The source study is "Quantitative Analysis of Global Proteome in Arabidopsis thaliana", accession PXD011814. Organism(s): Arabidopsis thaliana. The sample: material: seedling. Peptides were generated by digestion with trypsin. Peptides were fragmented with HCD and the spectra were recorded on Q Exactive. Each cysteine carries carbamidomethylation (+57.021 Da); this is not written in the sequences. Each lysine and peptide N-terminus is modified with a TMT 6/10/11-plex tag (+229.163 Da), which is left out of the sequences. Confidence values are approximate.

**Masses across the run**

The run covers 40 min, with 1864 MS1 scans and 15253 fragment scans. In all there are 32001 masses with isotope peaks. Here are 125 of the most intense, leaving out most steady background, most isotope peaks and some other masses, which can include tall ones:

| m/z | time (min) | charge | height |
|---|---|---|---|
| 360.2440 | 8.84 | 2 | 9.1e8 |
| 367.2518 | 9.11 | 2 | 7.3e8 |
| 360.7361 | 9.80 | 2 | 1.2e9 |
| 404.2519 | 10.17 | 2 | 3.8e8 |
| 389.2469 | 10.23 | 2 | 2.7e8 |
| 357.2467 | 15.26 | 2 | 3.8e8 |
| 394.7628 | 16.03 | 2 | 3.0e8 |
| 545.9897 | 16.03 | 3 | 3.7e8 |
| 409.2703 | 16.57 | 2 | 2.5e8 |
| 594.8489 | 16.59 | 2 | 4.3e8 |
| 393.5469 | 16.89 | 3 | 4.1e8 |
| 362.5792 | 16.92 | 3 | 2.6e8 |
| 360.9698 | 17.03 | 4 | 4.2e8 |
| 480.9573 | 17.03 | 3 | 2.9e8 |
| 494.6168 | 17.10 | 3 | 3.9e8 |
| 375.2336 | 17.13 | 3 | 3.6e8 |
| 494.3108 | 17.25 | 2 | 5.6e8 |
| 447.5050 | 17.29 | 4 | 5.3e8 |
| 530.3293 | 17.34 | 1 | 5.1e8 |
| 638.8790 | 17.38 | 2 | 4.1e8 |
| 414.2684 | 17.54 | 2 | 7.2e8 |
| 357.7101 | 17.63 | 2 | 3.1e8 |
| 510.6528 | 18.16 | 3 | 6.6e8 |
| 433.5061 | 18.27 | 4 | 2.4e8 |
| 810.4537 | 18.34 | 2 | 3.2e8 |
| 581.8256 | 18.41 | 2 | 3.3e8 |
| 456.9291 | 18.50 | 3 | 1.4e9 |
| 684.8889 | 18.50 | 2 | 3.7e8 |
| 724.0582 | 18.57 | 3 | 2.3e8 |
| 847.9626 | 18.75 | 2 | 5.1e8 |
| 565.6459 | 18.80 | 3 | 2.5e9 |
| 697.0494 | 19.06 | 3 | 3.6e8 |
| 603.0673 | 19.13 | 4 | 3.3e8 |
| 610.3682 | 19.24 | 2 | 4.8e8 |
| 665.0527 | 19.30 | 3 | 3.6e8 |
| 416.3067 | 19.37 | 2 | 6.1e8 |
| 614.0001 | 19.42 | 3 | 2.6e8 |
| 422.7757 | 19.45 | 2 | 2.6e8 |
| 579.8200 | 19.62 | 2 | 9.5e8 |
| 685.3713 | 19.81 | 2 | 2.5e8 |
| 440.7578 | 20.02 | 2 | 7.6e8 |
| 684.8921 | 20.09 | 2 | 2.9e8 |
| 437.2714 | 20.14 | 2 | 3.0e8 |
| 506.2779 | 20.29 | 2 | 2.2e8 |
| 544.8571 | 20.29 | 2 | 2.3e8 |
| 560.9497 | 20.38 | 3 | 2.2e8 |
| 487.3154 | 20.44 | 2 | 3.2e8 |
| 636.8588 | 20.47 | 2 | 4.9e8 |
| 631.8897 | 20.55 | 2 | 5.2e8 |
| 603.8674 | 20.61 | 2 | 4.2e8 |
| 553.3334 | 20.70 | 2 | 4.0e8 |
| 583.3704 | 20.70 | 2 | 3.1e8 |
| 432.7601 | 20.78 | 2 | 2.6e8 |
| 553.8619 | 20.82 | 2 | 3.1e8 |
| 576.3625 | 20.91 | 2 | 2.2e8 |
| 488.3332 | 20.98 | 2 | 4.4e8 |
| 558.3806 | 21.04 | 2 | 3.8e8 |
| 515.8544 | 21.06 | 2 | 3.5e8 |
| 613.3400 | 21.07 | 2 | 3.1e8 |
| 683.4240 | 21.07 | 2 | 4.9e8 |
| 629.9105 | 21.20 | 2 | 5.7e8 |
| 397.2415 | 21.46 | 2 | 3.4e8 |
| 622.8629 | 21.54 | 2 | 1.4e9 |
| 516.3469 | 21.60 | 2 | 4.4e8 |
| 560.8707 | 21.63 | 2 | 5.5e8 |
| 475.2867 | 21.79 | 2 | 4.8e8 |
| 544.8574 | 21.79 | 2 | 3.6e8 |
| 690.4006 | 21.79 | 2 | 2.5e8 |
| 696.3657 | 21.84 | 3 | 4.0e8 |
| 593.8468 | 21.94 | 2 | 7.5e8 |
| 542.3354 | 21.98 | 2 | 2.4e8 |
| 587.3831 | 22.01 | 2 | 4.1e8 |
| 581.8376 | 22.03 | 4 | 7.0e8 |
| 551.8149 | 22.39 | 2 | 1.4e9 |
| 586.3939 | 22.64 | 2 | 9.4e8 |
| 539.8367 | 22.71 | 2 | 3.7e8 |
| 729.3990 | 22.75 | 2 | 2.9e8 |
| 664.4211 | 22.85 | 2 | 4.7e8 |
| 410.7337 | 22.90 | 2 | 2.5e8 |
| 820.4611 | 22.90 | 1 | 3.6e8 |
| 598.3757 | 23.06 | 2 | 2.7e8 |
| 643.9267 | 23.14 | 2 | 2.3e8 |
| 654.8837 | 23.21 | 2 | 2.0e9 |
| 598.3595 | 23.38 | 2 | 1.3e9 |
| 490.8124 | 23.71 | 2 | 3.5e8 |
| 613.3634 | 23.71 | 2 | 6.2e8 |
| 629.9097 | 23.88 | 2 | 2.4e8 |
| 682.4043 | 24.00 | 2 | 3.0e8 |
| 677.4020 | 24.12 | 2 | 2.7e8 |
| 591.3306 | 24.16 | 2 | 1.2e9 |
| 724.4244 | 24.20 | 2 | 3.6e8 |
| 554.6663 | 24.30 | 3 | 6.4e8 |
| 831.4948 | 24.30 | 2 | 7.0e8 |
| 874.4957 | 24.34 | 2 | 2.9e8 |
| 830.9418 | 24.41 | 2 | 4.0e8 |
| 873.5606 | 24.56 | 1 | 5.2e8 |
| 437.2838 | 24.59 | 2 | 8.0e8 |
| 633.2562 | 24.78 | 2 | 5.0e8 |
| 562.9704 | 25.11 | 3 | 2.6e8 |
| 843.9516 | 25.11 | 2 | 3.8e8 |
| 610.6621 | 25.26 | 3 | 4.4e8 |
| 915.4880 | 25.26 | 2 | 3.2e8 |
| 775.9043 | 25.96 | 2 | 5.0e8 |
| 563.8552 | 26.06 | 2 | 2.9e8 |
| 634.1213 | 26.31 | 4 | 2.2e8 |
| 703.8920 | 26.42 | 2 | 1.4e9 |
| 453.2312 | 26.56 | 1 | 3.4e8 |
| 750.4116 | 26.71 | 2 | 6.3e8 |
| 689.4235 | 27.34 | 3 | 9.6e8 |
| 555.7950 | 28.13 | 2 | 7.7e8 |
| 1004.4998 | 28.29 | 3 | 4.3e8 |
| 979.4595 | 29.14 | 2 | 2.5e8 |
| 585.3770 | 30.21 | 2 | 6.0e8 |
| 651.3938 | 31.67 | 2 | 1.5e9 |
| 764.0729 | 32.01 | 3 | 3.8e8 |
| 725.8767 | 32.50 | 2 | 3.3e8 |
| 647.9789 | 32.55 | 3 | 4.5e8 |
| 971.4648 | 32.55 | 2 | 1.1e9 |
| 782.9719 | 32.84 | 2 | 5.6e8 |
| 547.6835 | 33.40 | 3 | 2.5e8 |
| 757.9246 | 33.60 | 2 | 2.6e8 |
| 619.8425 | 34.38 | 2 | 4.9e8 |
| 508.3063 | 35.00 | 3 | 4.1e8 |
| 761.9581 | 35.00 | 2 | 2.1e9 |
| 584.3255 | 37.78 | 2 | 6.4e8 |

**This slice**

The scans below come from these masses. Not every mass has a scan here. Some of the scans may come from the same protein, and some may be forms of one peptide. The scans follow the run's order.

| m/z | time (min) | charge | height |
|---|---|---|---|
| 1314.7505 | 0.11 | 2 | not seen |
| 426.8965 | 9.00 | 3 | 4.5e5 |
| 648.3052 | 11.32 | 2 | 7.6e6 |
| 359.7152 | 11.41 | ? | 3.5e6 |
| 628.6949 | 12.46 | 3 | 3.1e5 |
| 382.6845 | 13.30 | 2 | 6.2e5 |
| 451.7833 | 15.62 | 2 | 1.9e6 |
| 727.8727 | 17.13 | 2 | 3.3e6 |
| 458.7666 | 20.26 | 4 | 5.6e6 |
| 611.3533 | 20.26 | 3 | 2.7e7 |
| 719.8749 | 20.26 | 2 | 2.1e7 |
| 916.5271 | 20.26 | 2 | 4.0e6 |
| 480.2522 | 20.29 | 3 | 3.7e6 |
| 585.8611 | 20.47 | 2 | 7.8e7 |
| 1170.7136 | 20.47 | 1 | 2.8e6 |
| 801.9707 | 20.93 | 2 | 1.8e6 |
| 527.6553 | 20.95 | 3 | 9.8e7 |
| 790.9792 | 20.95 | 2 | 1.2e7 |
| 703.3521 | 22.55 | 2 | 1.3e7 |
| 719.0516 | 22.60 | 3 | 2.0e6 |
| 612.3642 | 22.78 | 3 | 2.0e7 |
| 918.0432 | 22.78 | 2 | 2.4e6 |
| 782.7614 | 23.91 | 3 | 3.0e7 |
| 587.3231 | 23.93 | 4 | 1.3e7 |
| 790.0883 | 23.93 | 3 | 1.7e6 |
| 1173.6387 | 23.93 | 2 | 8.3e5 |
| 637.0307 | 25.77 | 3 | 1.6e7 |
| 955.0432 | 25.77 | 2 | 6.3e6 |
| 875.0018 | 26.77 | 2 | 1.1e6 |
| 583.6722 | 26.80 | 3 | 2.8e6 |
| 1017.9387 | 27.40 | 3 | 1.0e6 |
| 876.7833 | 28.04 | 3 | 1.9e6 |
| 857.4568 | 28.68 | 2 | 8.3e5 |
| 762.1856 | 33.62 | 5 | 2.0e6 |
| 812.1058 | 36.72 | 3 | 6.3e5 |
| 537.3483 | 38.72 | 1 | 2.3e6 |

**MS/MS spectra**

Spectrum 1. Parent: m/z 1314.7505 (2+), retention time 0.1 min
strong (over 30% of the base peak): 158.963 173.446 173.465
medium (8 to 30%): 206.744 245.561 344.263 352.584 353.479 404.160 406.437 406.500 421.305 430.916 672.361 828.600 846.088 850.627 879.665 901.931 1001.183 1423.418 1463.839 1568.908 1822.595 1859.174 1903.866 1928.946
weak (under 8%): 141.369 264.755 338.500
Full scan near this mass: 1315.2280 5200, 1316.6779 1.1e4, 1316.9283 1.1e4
Best candidate: none found

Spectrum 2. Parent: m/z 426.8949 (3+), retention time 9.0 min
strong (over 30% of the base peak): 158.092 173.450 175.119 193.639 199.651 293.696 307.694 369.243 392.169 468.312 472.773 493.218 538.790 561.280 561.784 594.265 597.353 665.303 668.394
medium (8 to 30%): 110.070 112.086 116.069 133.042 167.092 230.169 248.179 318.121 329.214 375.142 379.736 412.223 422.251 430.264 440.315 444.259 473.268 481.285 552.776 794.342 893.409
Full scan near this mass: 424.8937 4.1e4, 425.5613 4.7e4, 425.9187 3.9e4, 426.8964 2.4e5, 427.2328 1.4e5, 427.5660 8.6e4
Best candidate: RVEATTGCR
Probability: 0.90
Protein: KH domain-containing protein At2g38610 (At2g38610, Q9ZVI3) (or a close relative)
Ion assignments:
imm. R-NH3: 112.086
imm. C(cam): 133.042
y1-NH3: 158.092
y1: 175.119
b1++: 193.639
intact tag: 230.169
b3++: 307.694
y2-NH3: 318.121
y3-NH3: 375.142
y3: 392.169
b6++: 444.259
b2-NH3: 468.312
b7++: 472.773
y4: 493.218
y5: 594.265
b3-NH3: 597.353
y6: 665.303
b4-NH3: 668.394
y7: 794.342
y8: 893.409

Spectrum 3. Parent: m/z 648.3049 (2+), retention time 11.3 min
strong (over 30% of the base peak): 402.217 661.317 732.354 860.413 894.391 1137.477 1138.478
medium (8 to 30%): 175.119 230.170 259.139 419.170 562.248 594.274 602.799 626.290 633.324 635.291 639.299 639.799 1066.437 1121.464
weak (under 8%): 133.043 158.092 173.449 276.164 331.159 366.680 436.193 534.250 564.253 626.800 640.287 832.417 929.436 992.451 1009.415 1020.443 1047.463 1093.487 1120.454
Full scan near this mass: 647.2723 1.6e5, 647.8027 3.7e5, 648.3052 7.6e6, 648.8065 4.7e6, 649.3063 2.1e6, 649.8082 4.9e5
Best candidate: GDCVAQCTR
Probability: 0.99
Protein: hypothetical protein (AT9943_LOCUS15100, A0A7G2EYH0)
Ion assignments:
imm. C(cam): 133.043
y1-NH3: 158.092
y1: 175.119
intact tag: 230.170
y2-NH3: 259.139
y2: 276.164
b2: 402.217
y3-NH3: 419.170
y3: 436.193
a3: 534.250
b3: 562.248
y4: 564.253
a4: 633.324
y5: 635.291
precursor-H2O++: 639.299
precursor-H2O++ isotope: 639.799
b4: 661.317
b5: 732.354
a6: 832.417
b6: 860.413
y7: 894.391
a7: 992.451
y8: 1009.415
b7: 1020.443

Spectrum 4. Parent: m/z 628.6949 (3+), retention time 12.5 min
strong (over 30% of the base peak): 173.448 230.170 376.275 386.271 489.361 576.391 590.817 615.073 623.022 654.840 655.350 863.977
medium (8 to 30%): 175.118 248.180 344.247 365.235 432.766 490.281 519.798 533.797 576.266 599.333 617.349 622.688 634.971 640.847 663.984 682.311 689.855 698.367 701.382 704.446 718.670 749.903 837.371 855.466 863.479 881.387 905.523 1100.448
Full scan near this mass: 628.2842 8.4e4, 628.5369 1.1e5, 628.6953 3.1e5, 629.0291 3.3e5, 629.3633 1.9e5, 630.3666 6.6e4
Best candidate: RPPPSQSSNQSIK
Probability: 0.99
Protein: Pentatricopeptide repeat-containing protein At2g18940, chloroplastic (At2g18940, O64624)
Ion assignments:
intact tag: 230.170
y1: 376.275
b1: 386.271
y2: 489.361
b7++: 490.281
b8++: 533.797
y3: 576.391
b9++: 590.817
precursor-H2O+++: 622.688
precursor-NH3+++: 623.022
b10++: 654.840
b11-NH3++: 689.855
b11++: 698.367
y11++: 701.382
y4: 704.446
y12++: 749.903
y6: 905.523

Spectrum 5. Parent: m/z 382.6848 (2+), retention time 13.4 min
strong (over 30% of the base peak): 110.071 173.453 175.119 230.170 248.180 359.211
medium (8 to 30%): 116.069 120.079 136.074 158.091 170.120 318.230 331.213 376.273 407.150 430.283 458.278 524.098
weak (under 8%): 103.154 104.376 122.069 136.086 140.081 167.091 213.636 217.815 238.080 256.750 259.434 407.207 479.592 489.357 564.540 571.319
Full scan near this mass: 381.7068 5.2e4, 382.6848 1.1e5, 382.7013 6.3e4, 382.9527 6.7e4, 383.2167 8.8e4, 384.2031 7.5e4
Best candidate: none found

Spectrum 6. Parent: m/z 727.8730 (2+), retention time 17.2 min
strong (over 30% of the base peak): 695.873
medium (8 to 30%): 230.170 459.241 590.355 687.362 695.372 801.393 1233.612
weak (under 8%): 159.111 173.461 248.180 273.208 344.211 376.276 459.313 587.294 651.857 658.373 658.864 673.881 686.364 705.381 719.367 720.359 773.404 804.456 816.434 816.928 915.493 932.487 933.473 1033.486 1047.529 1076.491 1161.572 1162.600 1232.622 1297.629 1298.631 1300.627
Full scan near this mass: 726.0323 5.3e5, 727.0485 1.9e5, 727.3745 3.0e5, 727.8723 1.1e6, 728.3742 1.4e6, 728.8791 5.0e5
Best candidate: NDQVDM[+15.9949]MK
Probability: 0.55
Not ruled out: NDQVDMM[+15.9949]K (confidence 0.45)
Protein: Nucleic acid-binding, OB-fold-like protein (At1g10590, Q9XIJ0)
Ion assignments, taking the likeliest candidate:
intact tag: 230.170
b1: 344.211
y1: 376.276
b2: 459.241
b3: 587.294
y3-CH4SO: 590.355
a4: 658.373
b4: 686.364
precursor-CH4SO++: 695.873
y4-CH4SO: 705.381
precursor-NH3++: 719.367
b5: 801.393
y7-CH4SO: 1047.529

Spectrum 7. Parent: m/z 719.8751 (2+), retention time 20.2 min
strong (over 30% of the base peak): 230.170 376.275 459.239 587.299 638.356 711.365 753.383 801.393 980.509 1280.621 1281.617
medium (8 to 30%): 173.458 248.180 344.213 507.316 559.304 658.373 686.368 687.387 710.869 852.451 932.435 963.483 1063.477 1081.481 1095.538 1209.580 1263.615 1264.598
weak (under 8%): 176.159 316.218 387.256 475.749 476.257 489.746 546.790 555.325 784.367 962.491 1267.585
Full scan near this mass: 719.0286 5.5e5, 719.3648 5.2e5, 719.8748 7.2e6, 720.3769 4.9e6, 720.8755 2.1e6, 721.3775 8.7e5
Best candidate: NDQVDMMK
Probability: 0.99
Protein: Nucleic acid-binding, OB-fold-like protein (At1g10590, Q9XIJ0)
Ion assignments:
intact tag: 230.170
a1: 316.218
b1: 344.213
y1: 376.275
b2: 459.239
y2: 507.316
a3: 559.304
b3: 587.299
y3: 638.356
a4: 658.373
b4: 686.368
precursor-H2O++: 710.869
precursor-NH3++: 711.365
y4: 753.383
b5-NH3: 784.367
b5: 801.393
y5: 852.451
b6: 932.435
y6-H2O: 962.491
y6-NH3: 963.483
y6: 980.509
b7: 1063.477
y7: 1095.538

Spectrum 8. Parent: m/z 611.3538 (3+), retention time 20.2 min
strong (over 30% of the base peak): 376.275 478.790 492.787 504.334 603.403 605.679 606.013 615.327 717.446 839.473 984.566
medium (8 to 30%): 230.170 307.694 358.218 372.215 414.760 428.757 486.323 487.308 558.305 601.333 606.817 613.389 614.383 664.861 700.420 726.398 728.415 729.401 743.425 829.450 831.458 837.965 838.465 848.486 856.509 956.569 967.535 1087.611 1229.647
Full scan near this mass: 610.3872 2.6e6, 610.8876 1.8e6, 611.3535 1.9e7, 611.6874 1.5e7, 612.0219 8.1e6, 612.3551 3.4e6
Best candidate: RVEELQMNVQK
Probability: 0.99
Protein: Small ribosomal subunit protein uS3c (rps3, P56798)
Ion assignments:
intact tag: 230.170
b3++: 307.694
b4++: 372.215
y1: 376.275
b5++: 428.757
y2-H2O: 486.323
y2-NH3: 487.308
b6++: 492.787
y2: 504.334
b7++: 558.305
y3: 603.403
precursor-NH3+++: 605.679
precursor-NH3+++ isotope: 606.013
b8-NH3++: 606.817
b3: 614.383
b8++: 615.327
b9++: 664.861
y4-NH3: 700.420
y4: 717.446
b4-NH3: 726.398
b4: 743.425
y5-NH3: 831.458
y5: 848.486
b5: 856.509
a6: 956.569
b6-NH3: 967.535
b6: 984.566
b8: 1229.647

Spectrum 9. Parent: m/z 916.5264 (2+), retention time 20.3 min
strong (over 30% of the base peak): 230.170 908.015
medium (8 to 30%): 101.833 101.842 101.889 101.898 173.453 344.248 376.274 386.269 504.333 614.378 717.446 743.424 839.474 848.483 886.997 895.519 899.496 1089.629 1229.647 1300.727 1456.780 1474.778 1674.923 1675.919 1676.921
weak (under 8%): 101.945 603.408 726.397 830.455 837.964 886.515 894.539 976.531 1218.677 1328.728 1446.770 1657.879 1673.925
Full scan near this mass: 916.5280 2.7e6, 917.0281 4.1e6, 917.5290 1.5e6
The same neutral mass as scan 8, in a different charge state and at about the same time. The peaks in common include scan 8's b3, b4, b8, y1, y2, y3, y4 and y5.
Best candidate: RVEELQMNVQK
Probability: 0.99
Protein: Small ribosomal subunit protein uS3c (rps3, P56798)
Ion assignments:
intact tag: 230.170
y1: 376.274
b1: 386.269
y2: 504.333
y3: 603.408
b3: 614.378
y4: 717.446
b4-NH3: 726.397
b4: 743.424
b5-NH3: 839.474
y5: 848.483
precursor-NH3++: 908.015
y6: 976.531
y7: 1089.629
y8: 1218.677
b8: 1229.647
a9: 1300.727
b9: 1328.728
y10: 1446.770
b10: 1456.780

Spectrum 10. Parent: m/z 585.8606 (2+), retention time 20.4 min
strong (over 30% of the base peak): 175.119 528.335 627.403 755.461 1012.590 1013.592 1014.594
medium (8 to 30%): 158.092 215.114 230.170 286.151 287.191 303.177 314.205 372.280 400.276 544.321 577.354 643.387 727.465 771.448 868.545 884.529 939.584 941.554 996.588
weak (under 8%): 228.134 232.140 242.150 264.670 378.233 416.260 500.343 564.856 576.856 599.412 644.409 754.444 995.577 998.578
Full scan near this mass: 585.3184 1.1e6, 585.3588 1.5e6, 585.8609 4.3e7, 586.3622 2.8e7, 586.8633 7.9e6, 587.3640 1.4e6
Best candidate: GIQVQIAGR
Probability: 0.99
Protein: Small ribosomal subunit protein uS3c (rps3, P56798)
Ion assignments:
y1-NH3: 158.092
y1: 175.119
y2-NH3: 215.114
QV internal: 228.134
intact tag: 230.170
y2: 232.140
IQ internal: 242.150
y3-NH3: 286.151
b1: 287.191
y3: 303.177
a2: 372.280
b2: 400.276
y4: 416.260
a3: 500.343
b3: 528.335
y5: 544.321
precursor-H2O++: 576.856
precursor-NH3++: 577.354
a4: 599.412
b4: 627.403
y6: 643.387
a5: 727.465
b5: 755.461
y7: 771.448
b6: 868.545
y8: 884.529
b7: 939.584

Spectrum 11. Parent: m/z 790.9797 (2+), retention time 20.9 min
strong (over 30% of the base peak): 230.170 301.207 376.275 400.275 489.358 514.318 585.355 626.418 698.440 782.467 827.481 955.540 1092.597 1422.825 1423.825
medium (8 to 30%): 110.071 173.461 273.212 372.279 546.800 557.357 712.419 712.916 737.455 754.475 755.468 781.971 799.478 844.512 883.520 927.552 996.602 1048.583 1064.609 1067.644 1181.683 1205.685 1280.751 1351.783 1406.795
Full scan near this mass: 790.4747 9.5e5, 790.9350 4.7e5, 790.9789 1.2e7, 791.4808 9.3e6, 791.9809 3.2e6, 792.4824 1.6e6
Best candidate: AVNALEQHIK
Probability: 0.99
Protein: UDP-arabinopyranose mutase 1 (RGP1, Q9SRT9) (or a close relative)
Ion assignments:
imm. H: 110.071
intact tag: 230.170
a1: 273.212
b1: 301.207
a2: 372.279
y1: 376.275
b2: 400.275
y2: 489.358
b3: 514.318
b8++: 546.800
a4: 557.357
b4: 585.355
y3: 626.418
b5: 698.440
y4-NH3: 737.455
y4: 754.475
precursor-H2O++: 781.971
precursor-NH3++: 782.467
b6: 827.481
y5: 883.520
b7: 955.540
y6: 996.602
a8: 1064.609
y7: 1067.644
b8: 1092.597
y8: 1181.683
b9: 1205.685
y9: 1280.751

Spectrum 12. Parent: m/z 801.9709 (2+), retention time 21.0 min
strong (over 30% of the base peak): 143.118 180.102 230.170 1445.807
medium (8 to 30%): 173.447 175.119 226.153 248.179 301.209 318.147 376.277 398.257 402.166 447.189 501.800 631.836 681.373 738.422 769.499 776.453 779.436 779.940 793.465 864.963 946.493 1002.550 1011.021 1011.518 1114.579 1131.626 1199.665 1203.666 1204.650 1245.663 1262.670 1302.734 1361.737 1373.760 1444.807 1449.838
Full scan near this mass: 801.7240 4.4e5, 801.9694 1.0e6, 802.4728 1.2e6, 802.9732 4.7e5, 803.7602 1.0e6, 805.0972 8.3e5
Best candidate: AVNALEQHIK plus a sodium ion in place of a proton (+21.982 Da), site not determined
Probability: 0.40
Protein: UDP-arabinopyranose mutase 1 (RGP1, Q9SRT9) (or a close relative), if the peptide is right
Ion assignments:
intact tag: 230.170
b1: 301.209
y1: 376.277
precursor-NH3++: 793.465
b8: 1114.579
y8: 1203.666
y9: 1302.734

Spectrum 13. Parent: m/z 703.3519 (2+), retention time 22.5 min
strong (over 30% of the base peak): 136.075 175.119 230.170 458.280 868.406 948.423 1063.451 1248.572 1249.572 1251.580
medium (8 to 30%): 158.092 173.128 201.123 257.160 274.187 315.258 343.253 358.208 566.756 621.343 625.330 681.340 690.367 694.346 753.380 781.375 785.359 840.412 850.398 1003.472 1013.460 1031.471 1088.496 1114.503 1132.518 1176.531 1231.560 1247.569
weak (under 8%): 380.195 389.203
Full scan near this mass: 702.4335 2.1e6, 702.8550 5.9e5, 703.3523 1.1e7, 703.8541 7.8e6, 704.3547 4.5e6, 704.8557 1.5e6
Best candidate: IDYCSYTVR
Probability: 0.99
Protein: Small ribosomal subunit protein uS3c (rps3, P56798)
Ion assignments:
imm. Y: 136.075
y1-NH3: 158.092
TV-CO internal: 173.128
y1: 175.119
TV internal: 201.123
intact tag: 230.170
y2-NH3: 257.160
y2: 274.187
a1: 315.258
b1: 343.253
y3-NH3: 358.208
b2: 458.280
b3: 621.343
y5: 625.330
precursor-H2O++: 694.346
a4: 753.380
b4: 781.375
y6: 785.359
a5: 840.412
b5-H2O: 850.398
b5: 868.406
y7: 948.423
a6: 1003.472
b6-H2O: 1013.460
b6: 1031.471
y8: 1063.451
b7-H2O: 1114.503
b7: 1132.518

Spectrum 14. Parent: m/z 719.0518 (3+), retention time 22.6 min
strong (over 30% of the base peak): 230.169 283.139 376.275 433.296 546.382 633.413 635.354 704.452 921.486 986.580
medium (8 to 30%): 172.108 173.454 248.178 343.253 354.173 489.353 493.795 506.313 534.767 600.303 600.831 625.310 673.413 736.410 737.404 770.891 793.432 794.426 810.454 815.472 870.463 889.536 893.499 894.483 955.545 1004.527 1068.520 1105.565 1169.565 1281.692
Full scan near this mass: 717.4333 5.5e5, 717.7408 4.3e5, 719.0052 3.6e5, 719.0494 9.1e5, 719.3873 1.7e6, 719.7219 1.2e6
Best candidate: LYETGQM[+15.9949]TPGQASLGK
Probability: 0.99
Protein: Acyl-coenzyme A oxidase 4, peroxisomal (ACX4, Q96329)
Ion assignments:
intact tag: 230.169
PGQ internal: 283.139
b1: 343.253
y1: 376.275
y2: 433.296
y8++: 493.795
b2: 506.313
y3: 546.382
y4: 633.413
b3: 635.354
y5: 704.452
b4: 736.410
b5: 793.432
y6-NH3: 815.472
y7: 889.536
b6: 921.486
y8: 986.580
b7-CH4SO: 1004.527
b7: 1068.520
b8-CH4SO: 1105.565
b8: 1169.565

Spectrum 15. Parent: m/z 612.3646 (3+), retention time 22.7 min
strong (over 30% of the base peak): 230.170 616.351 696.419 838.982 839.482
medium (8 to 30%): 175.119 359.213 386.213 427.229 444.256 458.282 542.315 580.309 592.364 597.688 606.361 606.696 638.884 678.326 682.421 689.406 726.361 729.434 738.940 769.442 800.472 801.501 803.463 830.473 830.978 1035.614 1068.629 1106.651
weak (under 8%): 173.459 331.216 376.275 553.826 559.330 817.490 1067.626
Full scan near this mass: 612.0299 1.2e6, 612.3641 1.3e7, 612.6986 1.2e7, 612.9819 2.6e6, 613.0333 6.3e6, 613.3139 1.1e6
Best candidate: EVTGIASFKPATR
Probability: 0.99
Protein: Acyl-coenzyme A oxidase 4, peroxisomal (ACX4, Q96329)
Ion assignments:
y1: 175.119
intact tag: 230.170
a1: 331.216
b1: 359.213
y4-NH3: 427.229
y4: 444.256
b2: 458.282
y8++: 553.826
b3: 559.330
SFK internal: 592.364
precursor-H2O+++: 606.361
precursor-H2O+++ isotope: 606.696
b4: 616.351
y10++: 638.884
y11++: 689.406
b9++: 696.419
b5: 729.434
y12++: 738.940
b6: 800.472
y7: 1035.614
y8: 1106.651

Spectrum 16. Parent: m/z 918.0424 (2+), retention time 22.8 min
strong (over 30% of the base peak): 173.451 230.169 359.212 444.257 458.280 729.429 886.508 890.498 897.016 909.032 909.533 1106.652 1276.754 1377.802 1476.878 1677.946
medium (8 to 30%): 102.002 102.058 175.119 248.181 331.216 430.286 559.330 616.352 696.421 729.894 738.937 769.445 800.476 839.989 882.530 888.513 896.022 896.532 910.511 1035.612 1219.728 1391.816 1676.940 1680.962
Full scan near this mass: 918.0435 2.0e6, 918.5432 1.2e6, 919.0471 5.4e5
Same neutral mass as scan 15, in a different charge state and at about the same time. The peaks in common include scan 15's b5, b6, b9++, y1, y4, y7, y8 and y12++.
Best candidate: EVTGIASFKPATR
Probability: 0.99
Protein: Acyl-coenzyme A oxidase 4, peroxisomal (ACX4, Q96329)
Ion assignments:
y1: 175.119
intact tag: 230.169
a1: 331.216
b1: 359.212
a2: 430.286
y4: 444.257
b2: 458.280
b3: 559.330
b4: 616.352
b9++: 696.421
b5: 729.429
y12++: 738.937
b6: 800.476
precursor-H2O++: 909.032
precursor-NH3++: 909.533
y7: 1035.612
y8: 1106.652
y9: 1219.728
y10: 1276.754
y11: 1377.802
b9: 1391.816
y12: 1476.878

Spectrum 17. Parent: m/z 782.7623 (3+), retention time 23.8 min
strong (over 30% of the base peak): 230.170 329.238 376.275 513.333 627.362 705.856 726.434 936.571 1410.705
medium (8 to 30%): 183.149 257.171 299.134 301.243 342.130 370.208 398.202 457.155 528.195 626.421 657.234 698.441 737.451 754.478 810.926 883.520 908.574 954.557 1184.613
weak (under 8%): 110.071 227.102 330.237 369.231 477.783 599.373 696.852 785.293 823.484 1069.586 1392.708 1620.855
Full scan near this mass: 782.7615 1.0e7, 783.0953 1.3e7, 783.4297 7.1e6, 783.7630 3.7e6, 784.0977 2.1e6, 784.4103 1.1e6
Best candidate: VPSNVPLPEDDAEQLHK
Probability: 0.99
Protein: Annexin D2 (ANN2, Q9XEE2)
Ion assignments:
imm. H: 110.071
PE internal: 227.102
intact tag: 230.170
y2++: 257.171
PSN internal: 299.134
a1: 301.243
b1: 329.238
PED internal: 342.130
y4-NH3++: 369.231
y1: 376.275
PSNV internal: 398.202
PEDD internal: 457.155
y6++: 477.783
PEDDA internal: 528.195
a4: 599.373
y3: 626.421
b4: 627.362
PEDDAE internal: 657.234
y10-H2O++: 696.852
a5: 698.441
y10++: 705.856
b5: 726.434
y4-NH3: 737.451
y4: 754.478
y12++: 810.926
b6: 823.484
y5: 883.520
a7: 908.574
b7: 936.571
y6: 954.557
y7: 1069.586
y8: 1184.613
b11: 1392.708
y10: 1410.705
y12: 1620.855

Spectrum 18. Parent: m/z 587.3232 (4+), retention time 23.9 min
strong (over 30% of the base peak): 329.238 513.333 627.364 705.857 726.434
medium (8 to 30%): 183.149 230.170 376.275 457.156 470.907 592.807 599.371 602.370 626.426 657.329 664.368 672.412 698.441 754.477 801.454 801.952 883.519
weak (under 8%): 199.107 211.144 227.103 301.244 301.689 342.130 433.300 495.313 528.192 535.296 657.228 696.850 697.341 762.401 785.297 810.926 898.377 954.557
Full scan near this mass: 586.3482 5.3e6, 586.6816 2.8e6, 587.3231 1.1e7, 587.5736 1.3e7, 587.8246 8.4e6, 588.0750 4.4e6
The same neutral mass as scan 17, at another charge and at about the same time. Shared peaks include scan 17's b4, b5, y1, y4, y5, y6, y10++ and y12++.
Best candidate: VPSNVPLPEDDAEQLHK
Probability: 0.99
Protein: Annexin D2 (ANN2, Q9XEE2)
Ion assignments:
PL-CO internal: 183.149
PE-CO internal: 199.107
PL internal: 211.144
PE internal: 227.103
intact tag: 230.170
a1: 301.244
b1: 329.238
PED internal: 342.130
y1: 376.275
PEDD internal: 457.156
y10+++: 470.907
b3-H2O: 495.313
PEDDA internal: 528.192
y7++: 535.296
y8++: 592.807
a4: 599.371
b4: 627.364
y9++: 657.329
y10-H2O++: 696.850
y10-NH3++: 697.341
a5: 698.441
y10++: 705.857
b5: 726.434
y4: 754.477
y11++: 762.401
y12++: 810.926
y5: 883.519
y6: 954.557

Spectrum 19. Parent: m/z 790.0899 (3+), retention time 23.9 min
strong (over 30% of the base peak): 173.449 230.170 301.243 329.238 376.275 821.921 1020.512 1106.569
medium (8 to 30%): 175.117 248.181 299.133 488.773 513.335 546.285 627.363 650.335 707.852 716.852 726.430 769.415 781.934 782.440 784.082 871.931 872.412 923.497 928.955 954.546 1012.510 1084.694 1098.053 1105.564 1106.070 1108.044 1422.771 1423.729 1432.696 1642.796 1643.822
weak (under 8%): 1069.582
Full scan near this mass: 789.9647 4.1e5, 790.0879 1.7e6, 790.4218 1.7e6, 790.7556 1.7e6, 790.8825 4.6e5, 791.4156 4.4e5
Against scan 17, this peptide measures about 21.98 Da heavier. Recurring here: that scan's b1, b4, b5, y1, y6 and y7. Shifted by that mass, divided by the ion's charge: scan 17's y10 to 1432.696, y10++ to 716.852, y12++ to 821.921.
Best candidate: VPSNVPLPEDDAEQLHK, carrying a sodium ion in place of a proton (+21.982 Da) at an undetermined site
Probability: 0.90
Protein: Annexin D2 (ANN2, Q9XEE2)
Ion assignments:
intact tag: 230.170
PSN internal: 299.133
a1: 301.243
b1: 329.238
y1: 376.275
y2: 513.335
b4: 627.363
y10-H2O++: 707.852
y10++: 716.852
b5: 726.430
precursor-H2O+++: 784.082
y12++: 821.921
y6: 954.546
y16++: 1020.512
y7: 1069.582
y10: 1432.696
y12: 1642.796

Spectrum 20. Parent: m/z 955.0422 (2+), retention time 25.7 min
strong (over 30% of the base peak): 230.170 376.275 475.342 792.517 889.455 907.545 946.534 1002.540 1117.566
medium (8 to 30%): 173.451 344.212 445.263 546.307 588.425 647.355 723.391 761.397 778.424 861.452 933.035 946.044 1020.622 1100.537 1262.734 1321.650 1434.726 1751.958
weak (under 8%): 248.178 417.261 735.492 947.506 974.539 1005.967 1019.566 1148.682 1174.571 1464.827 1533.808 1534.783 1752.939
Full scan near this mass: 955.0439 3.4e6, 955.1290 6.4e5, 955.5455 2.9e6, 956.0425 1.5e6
Best candidate: NTTTNQIN[+0.9840]GFIVK
Probability: 0.99
Protein: Acyl-coenzyme A oxidase 4, peroxisomal (ACX4, Q96329)
Ion assignments:
intact tag: 230.170
b1: 344.212
y1: 376.275
a2: 417.261
b2: 445.263
y2: 475.342
b3: 546.307
y3: 588.425
b4: 647.355
y4: 735.492
b5: 761.397
y5: 792.517
b6: 889.455
y6: 907.545
precursor-H2O++: 946.044
precursor-NH3++: 946.534
a7: 974.539
b7: 1002.540
y7: 1020.622
b8-NH3: 1100.537
b8: 1117.566
y8: 1148.682
y9: 1262.734
b10: 1321.650
b11: 1434.726
y11: 1464.827
b12: 1533.808

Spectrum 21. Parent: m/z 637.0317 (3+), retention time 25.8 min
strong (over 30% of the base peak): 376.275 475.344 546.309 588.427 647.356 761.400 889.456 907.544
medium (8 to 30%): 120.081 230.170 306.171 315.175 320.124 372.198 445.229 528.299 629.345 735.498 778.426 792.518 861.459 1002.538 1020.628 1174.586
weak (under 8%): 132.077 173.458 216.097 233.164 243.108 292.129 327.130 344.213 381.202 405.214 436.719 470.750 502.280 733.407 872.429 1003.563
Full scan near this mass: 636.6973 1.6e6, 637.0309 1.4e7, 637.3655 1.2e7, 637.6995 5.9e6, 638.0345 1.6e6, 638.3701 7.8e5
Same neutral mass as scan 20, at another charge and at about the same time. Shared peaks include that scan's b7, y1, y2, y3, y4, y5, y6 and y7.
Best candidate: NTTTNQIN[+0.9840]GFIVK
Probability: 0.99
Protein: Acyl-coenzyme A oxidase 4, peroxisomal (ACX4, Q96329)
Ion assignments:
imm. F: 120.081
TN internal: 216.097
intact tag: 230.170
NQ internal: 243.108
N[+0.9840]GF internal: 320.124
b1: 344.213
y1: 376.275
y2: 475.344
b3-H2O: 528.299
b3: 546.309
y3: 588.427
b4-H2O: 629.345
b4: 647.356
a5: 733.407
y4: 735.498
b5: 761.400
y5: 792.518
a6: 861.459
b6-NH3: 872.429
b6: 889.456
y6: 907.544
b7: 1002.538
y7: 1020.628
b9: 1174.586

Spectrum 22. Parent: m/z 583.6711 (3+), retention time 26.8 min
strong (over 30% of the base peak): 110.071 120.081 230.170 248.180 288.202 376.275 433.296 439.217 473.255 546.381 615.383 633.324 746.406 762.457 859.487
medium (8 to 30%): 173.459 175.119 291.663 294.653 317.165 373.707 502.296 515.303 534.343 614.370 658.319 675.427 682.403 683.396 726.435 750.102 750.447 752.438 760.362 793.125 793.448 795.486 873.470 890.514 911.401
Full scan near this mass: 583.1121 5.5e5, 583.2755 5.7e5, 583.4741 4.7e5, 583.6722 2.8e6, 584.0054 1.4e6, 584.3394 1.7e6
Best candidate: AM[+15.9949]ANLIQSELGK
Probability: 0.99
Protein: Ferrochelatase-2, chloroplastic (FC2, O04921)
Ion assignments:
intact tag: 230.170
y1: 376.275
y2: 433.296
y7++: 502.296
y3: 546.381
b4: 633.324
y4: 675.427
b5-CH4SO: 682.403
b5: 746.406
y5: 762.457
b6: 859.487
y6: 890.514

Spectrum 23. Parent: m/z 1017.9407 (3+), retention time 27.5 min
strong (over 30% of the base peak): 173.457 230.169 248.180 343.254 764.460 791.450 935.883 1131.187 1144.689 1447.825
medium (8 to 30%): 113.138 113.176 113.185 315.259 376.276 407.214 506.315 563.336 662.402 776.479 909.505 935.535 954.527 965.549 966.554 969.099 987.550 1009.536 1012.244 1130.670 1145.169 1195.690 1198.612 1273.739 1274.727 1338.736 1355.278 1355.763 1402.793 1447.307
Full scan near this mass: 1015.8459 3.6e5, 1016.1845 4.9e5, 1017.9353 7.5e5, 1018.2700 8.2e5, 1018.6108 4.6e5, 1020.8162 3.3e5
Best candidate: no reliable match

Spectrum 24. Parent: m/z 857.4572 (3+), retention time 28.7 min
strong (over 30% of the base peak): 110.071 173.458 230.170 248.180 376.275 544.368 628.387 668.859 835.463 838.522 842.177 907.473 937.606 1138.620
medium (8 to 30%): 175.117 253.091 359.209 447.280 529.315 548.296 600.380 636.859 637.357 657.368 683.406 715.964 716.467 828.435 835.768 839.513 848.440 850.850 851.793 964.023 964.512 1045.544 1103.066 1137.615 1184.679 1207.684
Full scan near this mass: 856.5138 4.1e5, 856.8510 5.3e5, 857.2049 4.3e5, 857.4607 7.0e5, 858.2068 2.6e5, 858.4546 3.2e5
Best candidate: none found

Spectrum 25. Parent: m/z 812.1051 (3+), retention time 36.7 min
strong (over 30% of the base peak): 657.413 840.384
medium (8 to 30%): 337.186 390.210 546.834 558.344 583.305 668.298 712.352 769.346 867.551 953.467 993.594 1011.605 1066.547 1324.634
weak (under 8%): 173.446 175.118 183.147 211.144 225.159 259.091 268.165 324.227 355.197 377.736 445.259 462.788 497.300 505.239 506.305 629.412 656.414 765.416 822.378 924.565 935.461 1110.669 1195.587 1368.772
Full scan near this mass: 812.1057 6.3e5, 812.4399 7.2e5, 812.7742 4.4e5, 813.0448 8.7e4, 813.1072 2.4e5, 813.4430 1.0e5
Best candidate: QSLVPLGSVEELLATYDSQR
Probability: 0.99
Protein: Ferrochelatase-2, chloroplastic (FC2, O04921)
Ion assignments:
y1: 175.118
PL-CO internal: 183.147
PL internal: 211.144
EE internal: 259.091
PLG internal: 268.165
PLGS internal: 355.197
y3: 390.210
b2: 445.259
y4: 505.239
b3: 558.344
PLGSVE internal: 583.305
b4: 657.413
y5: 668.298
y12++: 712.352
y6: 769.346
y7-H2O: 822.378
y7: 840.384
b6: 867.551
b7: 924.565
y8-H2O: 935.461
y8: 953.467
b8-H2O: 993.594
b8: 1011.605
y9: 1066.547
b9: 1110.669
y10: 1195.587
y11: 1324.634

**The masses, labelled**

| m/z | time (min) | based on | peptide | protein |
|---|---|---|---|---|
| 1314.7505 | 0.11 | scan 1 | unlabelled | - |
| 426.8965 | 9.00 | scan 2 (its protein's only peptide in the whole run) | RVEATTGCR | At2g38610 (or a close relative) (rests on one peptide) |
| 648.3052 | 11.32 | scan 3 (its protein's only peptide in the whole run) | GDCVAQCTR | hypothetical protein (A0A7G2EYH0) (rests on one peptide) |
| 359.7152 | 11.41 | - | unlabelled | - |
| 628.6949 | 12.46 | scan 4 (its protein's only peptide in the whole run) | RPPPSQSSNQSIK | At2g18940 (rests on one peptide) |
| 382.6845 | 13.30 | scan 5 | unlabelled | - |
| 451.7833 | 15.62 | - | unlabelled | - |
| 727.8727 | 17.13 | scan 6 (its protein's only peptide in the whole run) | NDQVDM[+15.9949]MK (site uncertain) | Nucleic acid-binding, OB-fold-like protein (Q9XIJ0) (rests on one peptide) |
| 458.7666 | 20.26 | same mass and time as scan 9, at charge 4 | RVEELQMNVQK | rps3 |
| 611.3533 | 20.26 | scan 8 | RVEELQMNVQK | rps3 |
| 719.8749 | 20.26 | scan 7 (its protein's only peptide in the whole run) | NDQVDMMK | Nucleic acid-binding, OB-fold-like protein (Q9XIJ0) (rests on one peptide) |
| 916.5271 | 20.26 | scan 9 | RVEELQMNVQK | rps3 |
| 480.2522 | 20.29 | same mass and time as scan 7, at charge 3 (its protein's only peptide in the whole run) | NDQVDMMK | Nucleic acid-binding, OB-fold-like protein (Q9XIJ0) (rests on one peptide) |
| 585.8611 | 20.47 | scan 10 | GIQVQIAGR | rps3 |
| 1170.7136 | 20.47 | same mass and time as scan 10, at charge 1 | GIQVQIAGR | rps3 |
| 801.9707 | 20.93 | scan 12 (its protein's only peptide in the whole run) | AVNALEQHIK plus a sodium ion in place of a proton (+21.982 Da), site not determined (only a guess) | RGP1 (or a close relative), if the peptide is right (rests on one peptide) |
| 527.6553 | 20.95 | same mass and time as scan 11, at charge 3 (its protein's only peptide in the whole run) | AVNALEQHIK | RGP1 (or a close relative) (rests on one peptide) |
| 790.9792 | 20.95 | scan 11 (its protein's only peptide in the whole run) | AVNALEQHIK | RGP1 (or a close relative) (rests on one peptide) |
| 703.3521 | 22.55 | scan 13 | IDYCSYTVR | rps3 |
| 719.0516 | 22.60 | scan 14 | LYETGQM[+15.9949]TPGQASLGK | ACX4 |
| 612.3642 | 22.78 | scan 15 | EVTGIASFKPATR | ACX4 |
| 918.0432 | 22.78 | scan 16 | EVTGIASFKPATR | ACX4 |
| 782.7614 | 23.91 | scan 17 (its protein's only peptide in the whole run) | VPSNVPLPEDDAEQLHK | ANN2 (rests on one peptide) |
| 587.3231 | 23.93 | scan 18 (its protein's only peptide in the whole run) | VPSNVPLPEDDAEQLHK | ANN2 (rests on one peptide) |
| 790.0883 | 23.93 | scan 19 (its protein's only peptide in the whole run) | VPSNVPLPEDDAEQLHK plus a sodium ion in place of a proton (+21.982 Da), site not determined | ANN2 (rests on one peptide) |
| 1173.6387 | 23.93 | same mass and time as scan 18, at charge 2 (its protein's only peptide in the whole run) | VPSNVPLPEDDAEQLHK | ANN2 (rests on one peptide) |
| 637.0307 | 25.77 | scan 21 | NTTTNQIN[+0.9840]GFIVK | ACX4 |
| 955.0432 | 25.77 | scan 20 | NTTTNQIN[+0.9840]GFIVK | ACX4 |
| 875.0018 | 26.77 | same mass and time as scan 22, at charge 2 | AM[+15.9949]ANLIQSELGK | FC2 |
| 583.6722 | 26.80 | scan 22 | AM[+15.9949]ANLIQSELGK | FC2 |
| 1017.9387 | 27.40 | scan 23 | unlabelled | - |
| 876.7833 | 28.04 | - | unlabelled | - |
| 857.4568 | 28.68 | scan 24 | unlabelled | - |
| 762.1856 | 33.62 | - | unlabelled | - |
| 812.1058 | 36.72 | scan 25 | QSLVPLGSVEELLATYDSQR | FC2 |
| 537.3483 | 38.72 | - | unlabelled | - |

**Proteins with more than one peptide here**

- Scans 8, 9, 10 and 13: 3 peptides of Small ribosomal subunit protein uS3c (rps3, P56798). These scans cover residues 91-101, 159-167 and 193-201 of its 218 residues.
- Scans 14, 15, 16, 20 and 21: 3 peptides of Acyl-coenzyme A oxidase 4, peroxisomal (ACX4, Q96329). These scans cover residues 221-233, 350-365 and 421-433 of its 436 residues.
- Scans 22 and 25: 2 peptides of Ferrochelatase-2, chloroplastic (FC2, O04921). These scans cover residues 270-281 and 439-458 of its 512 residues.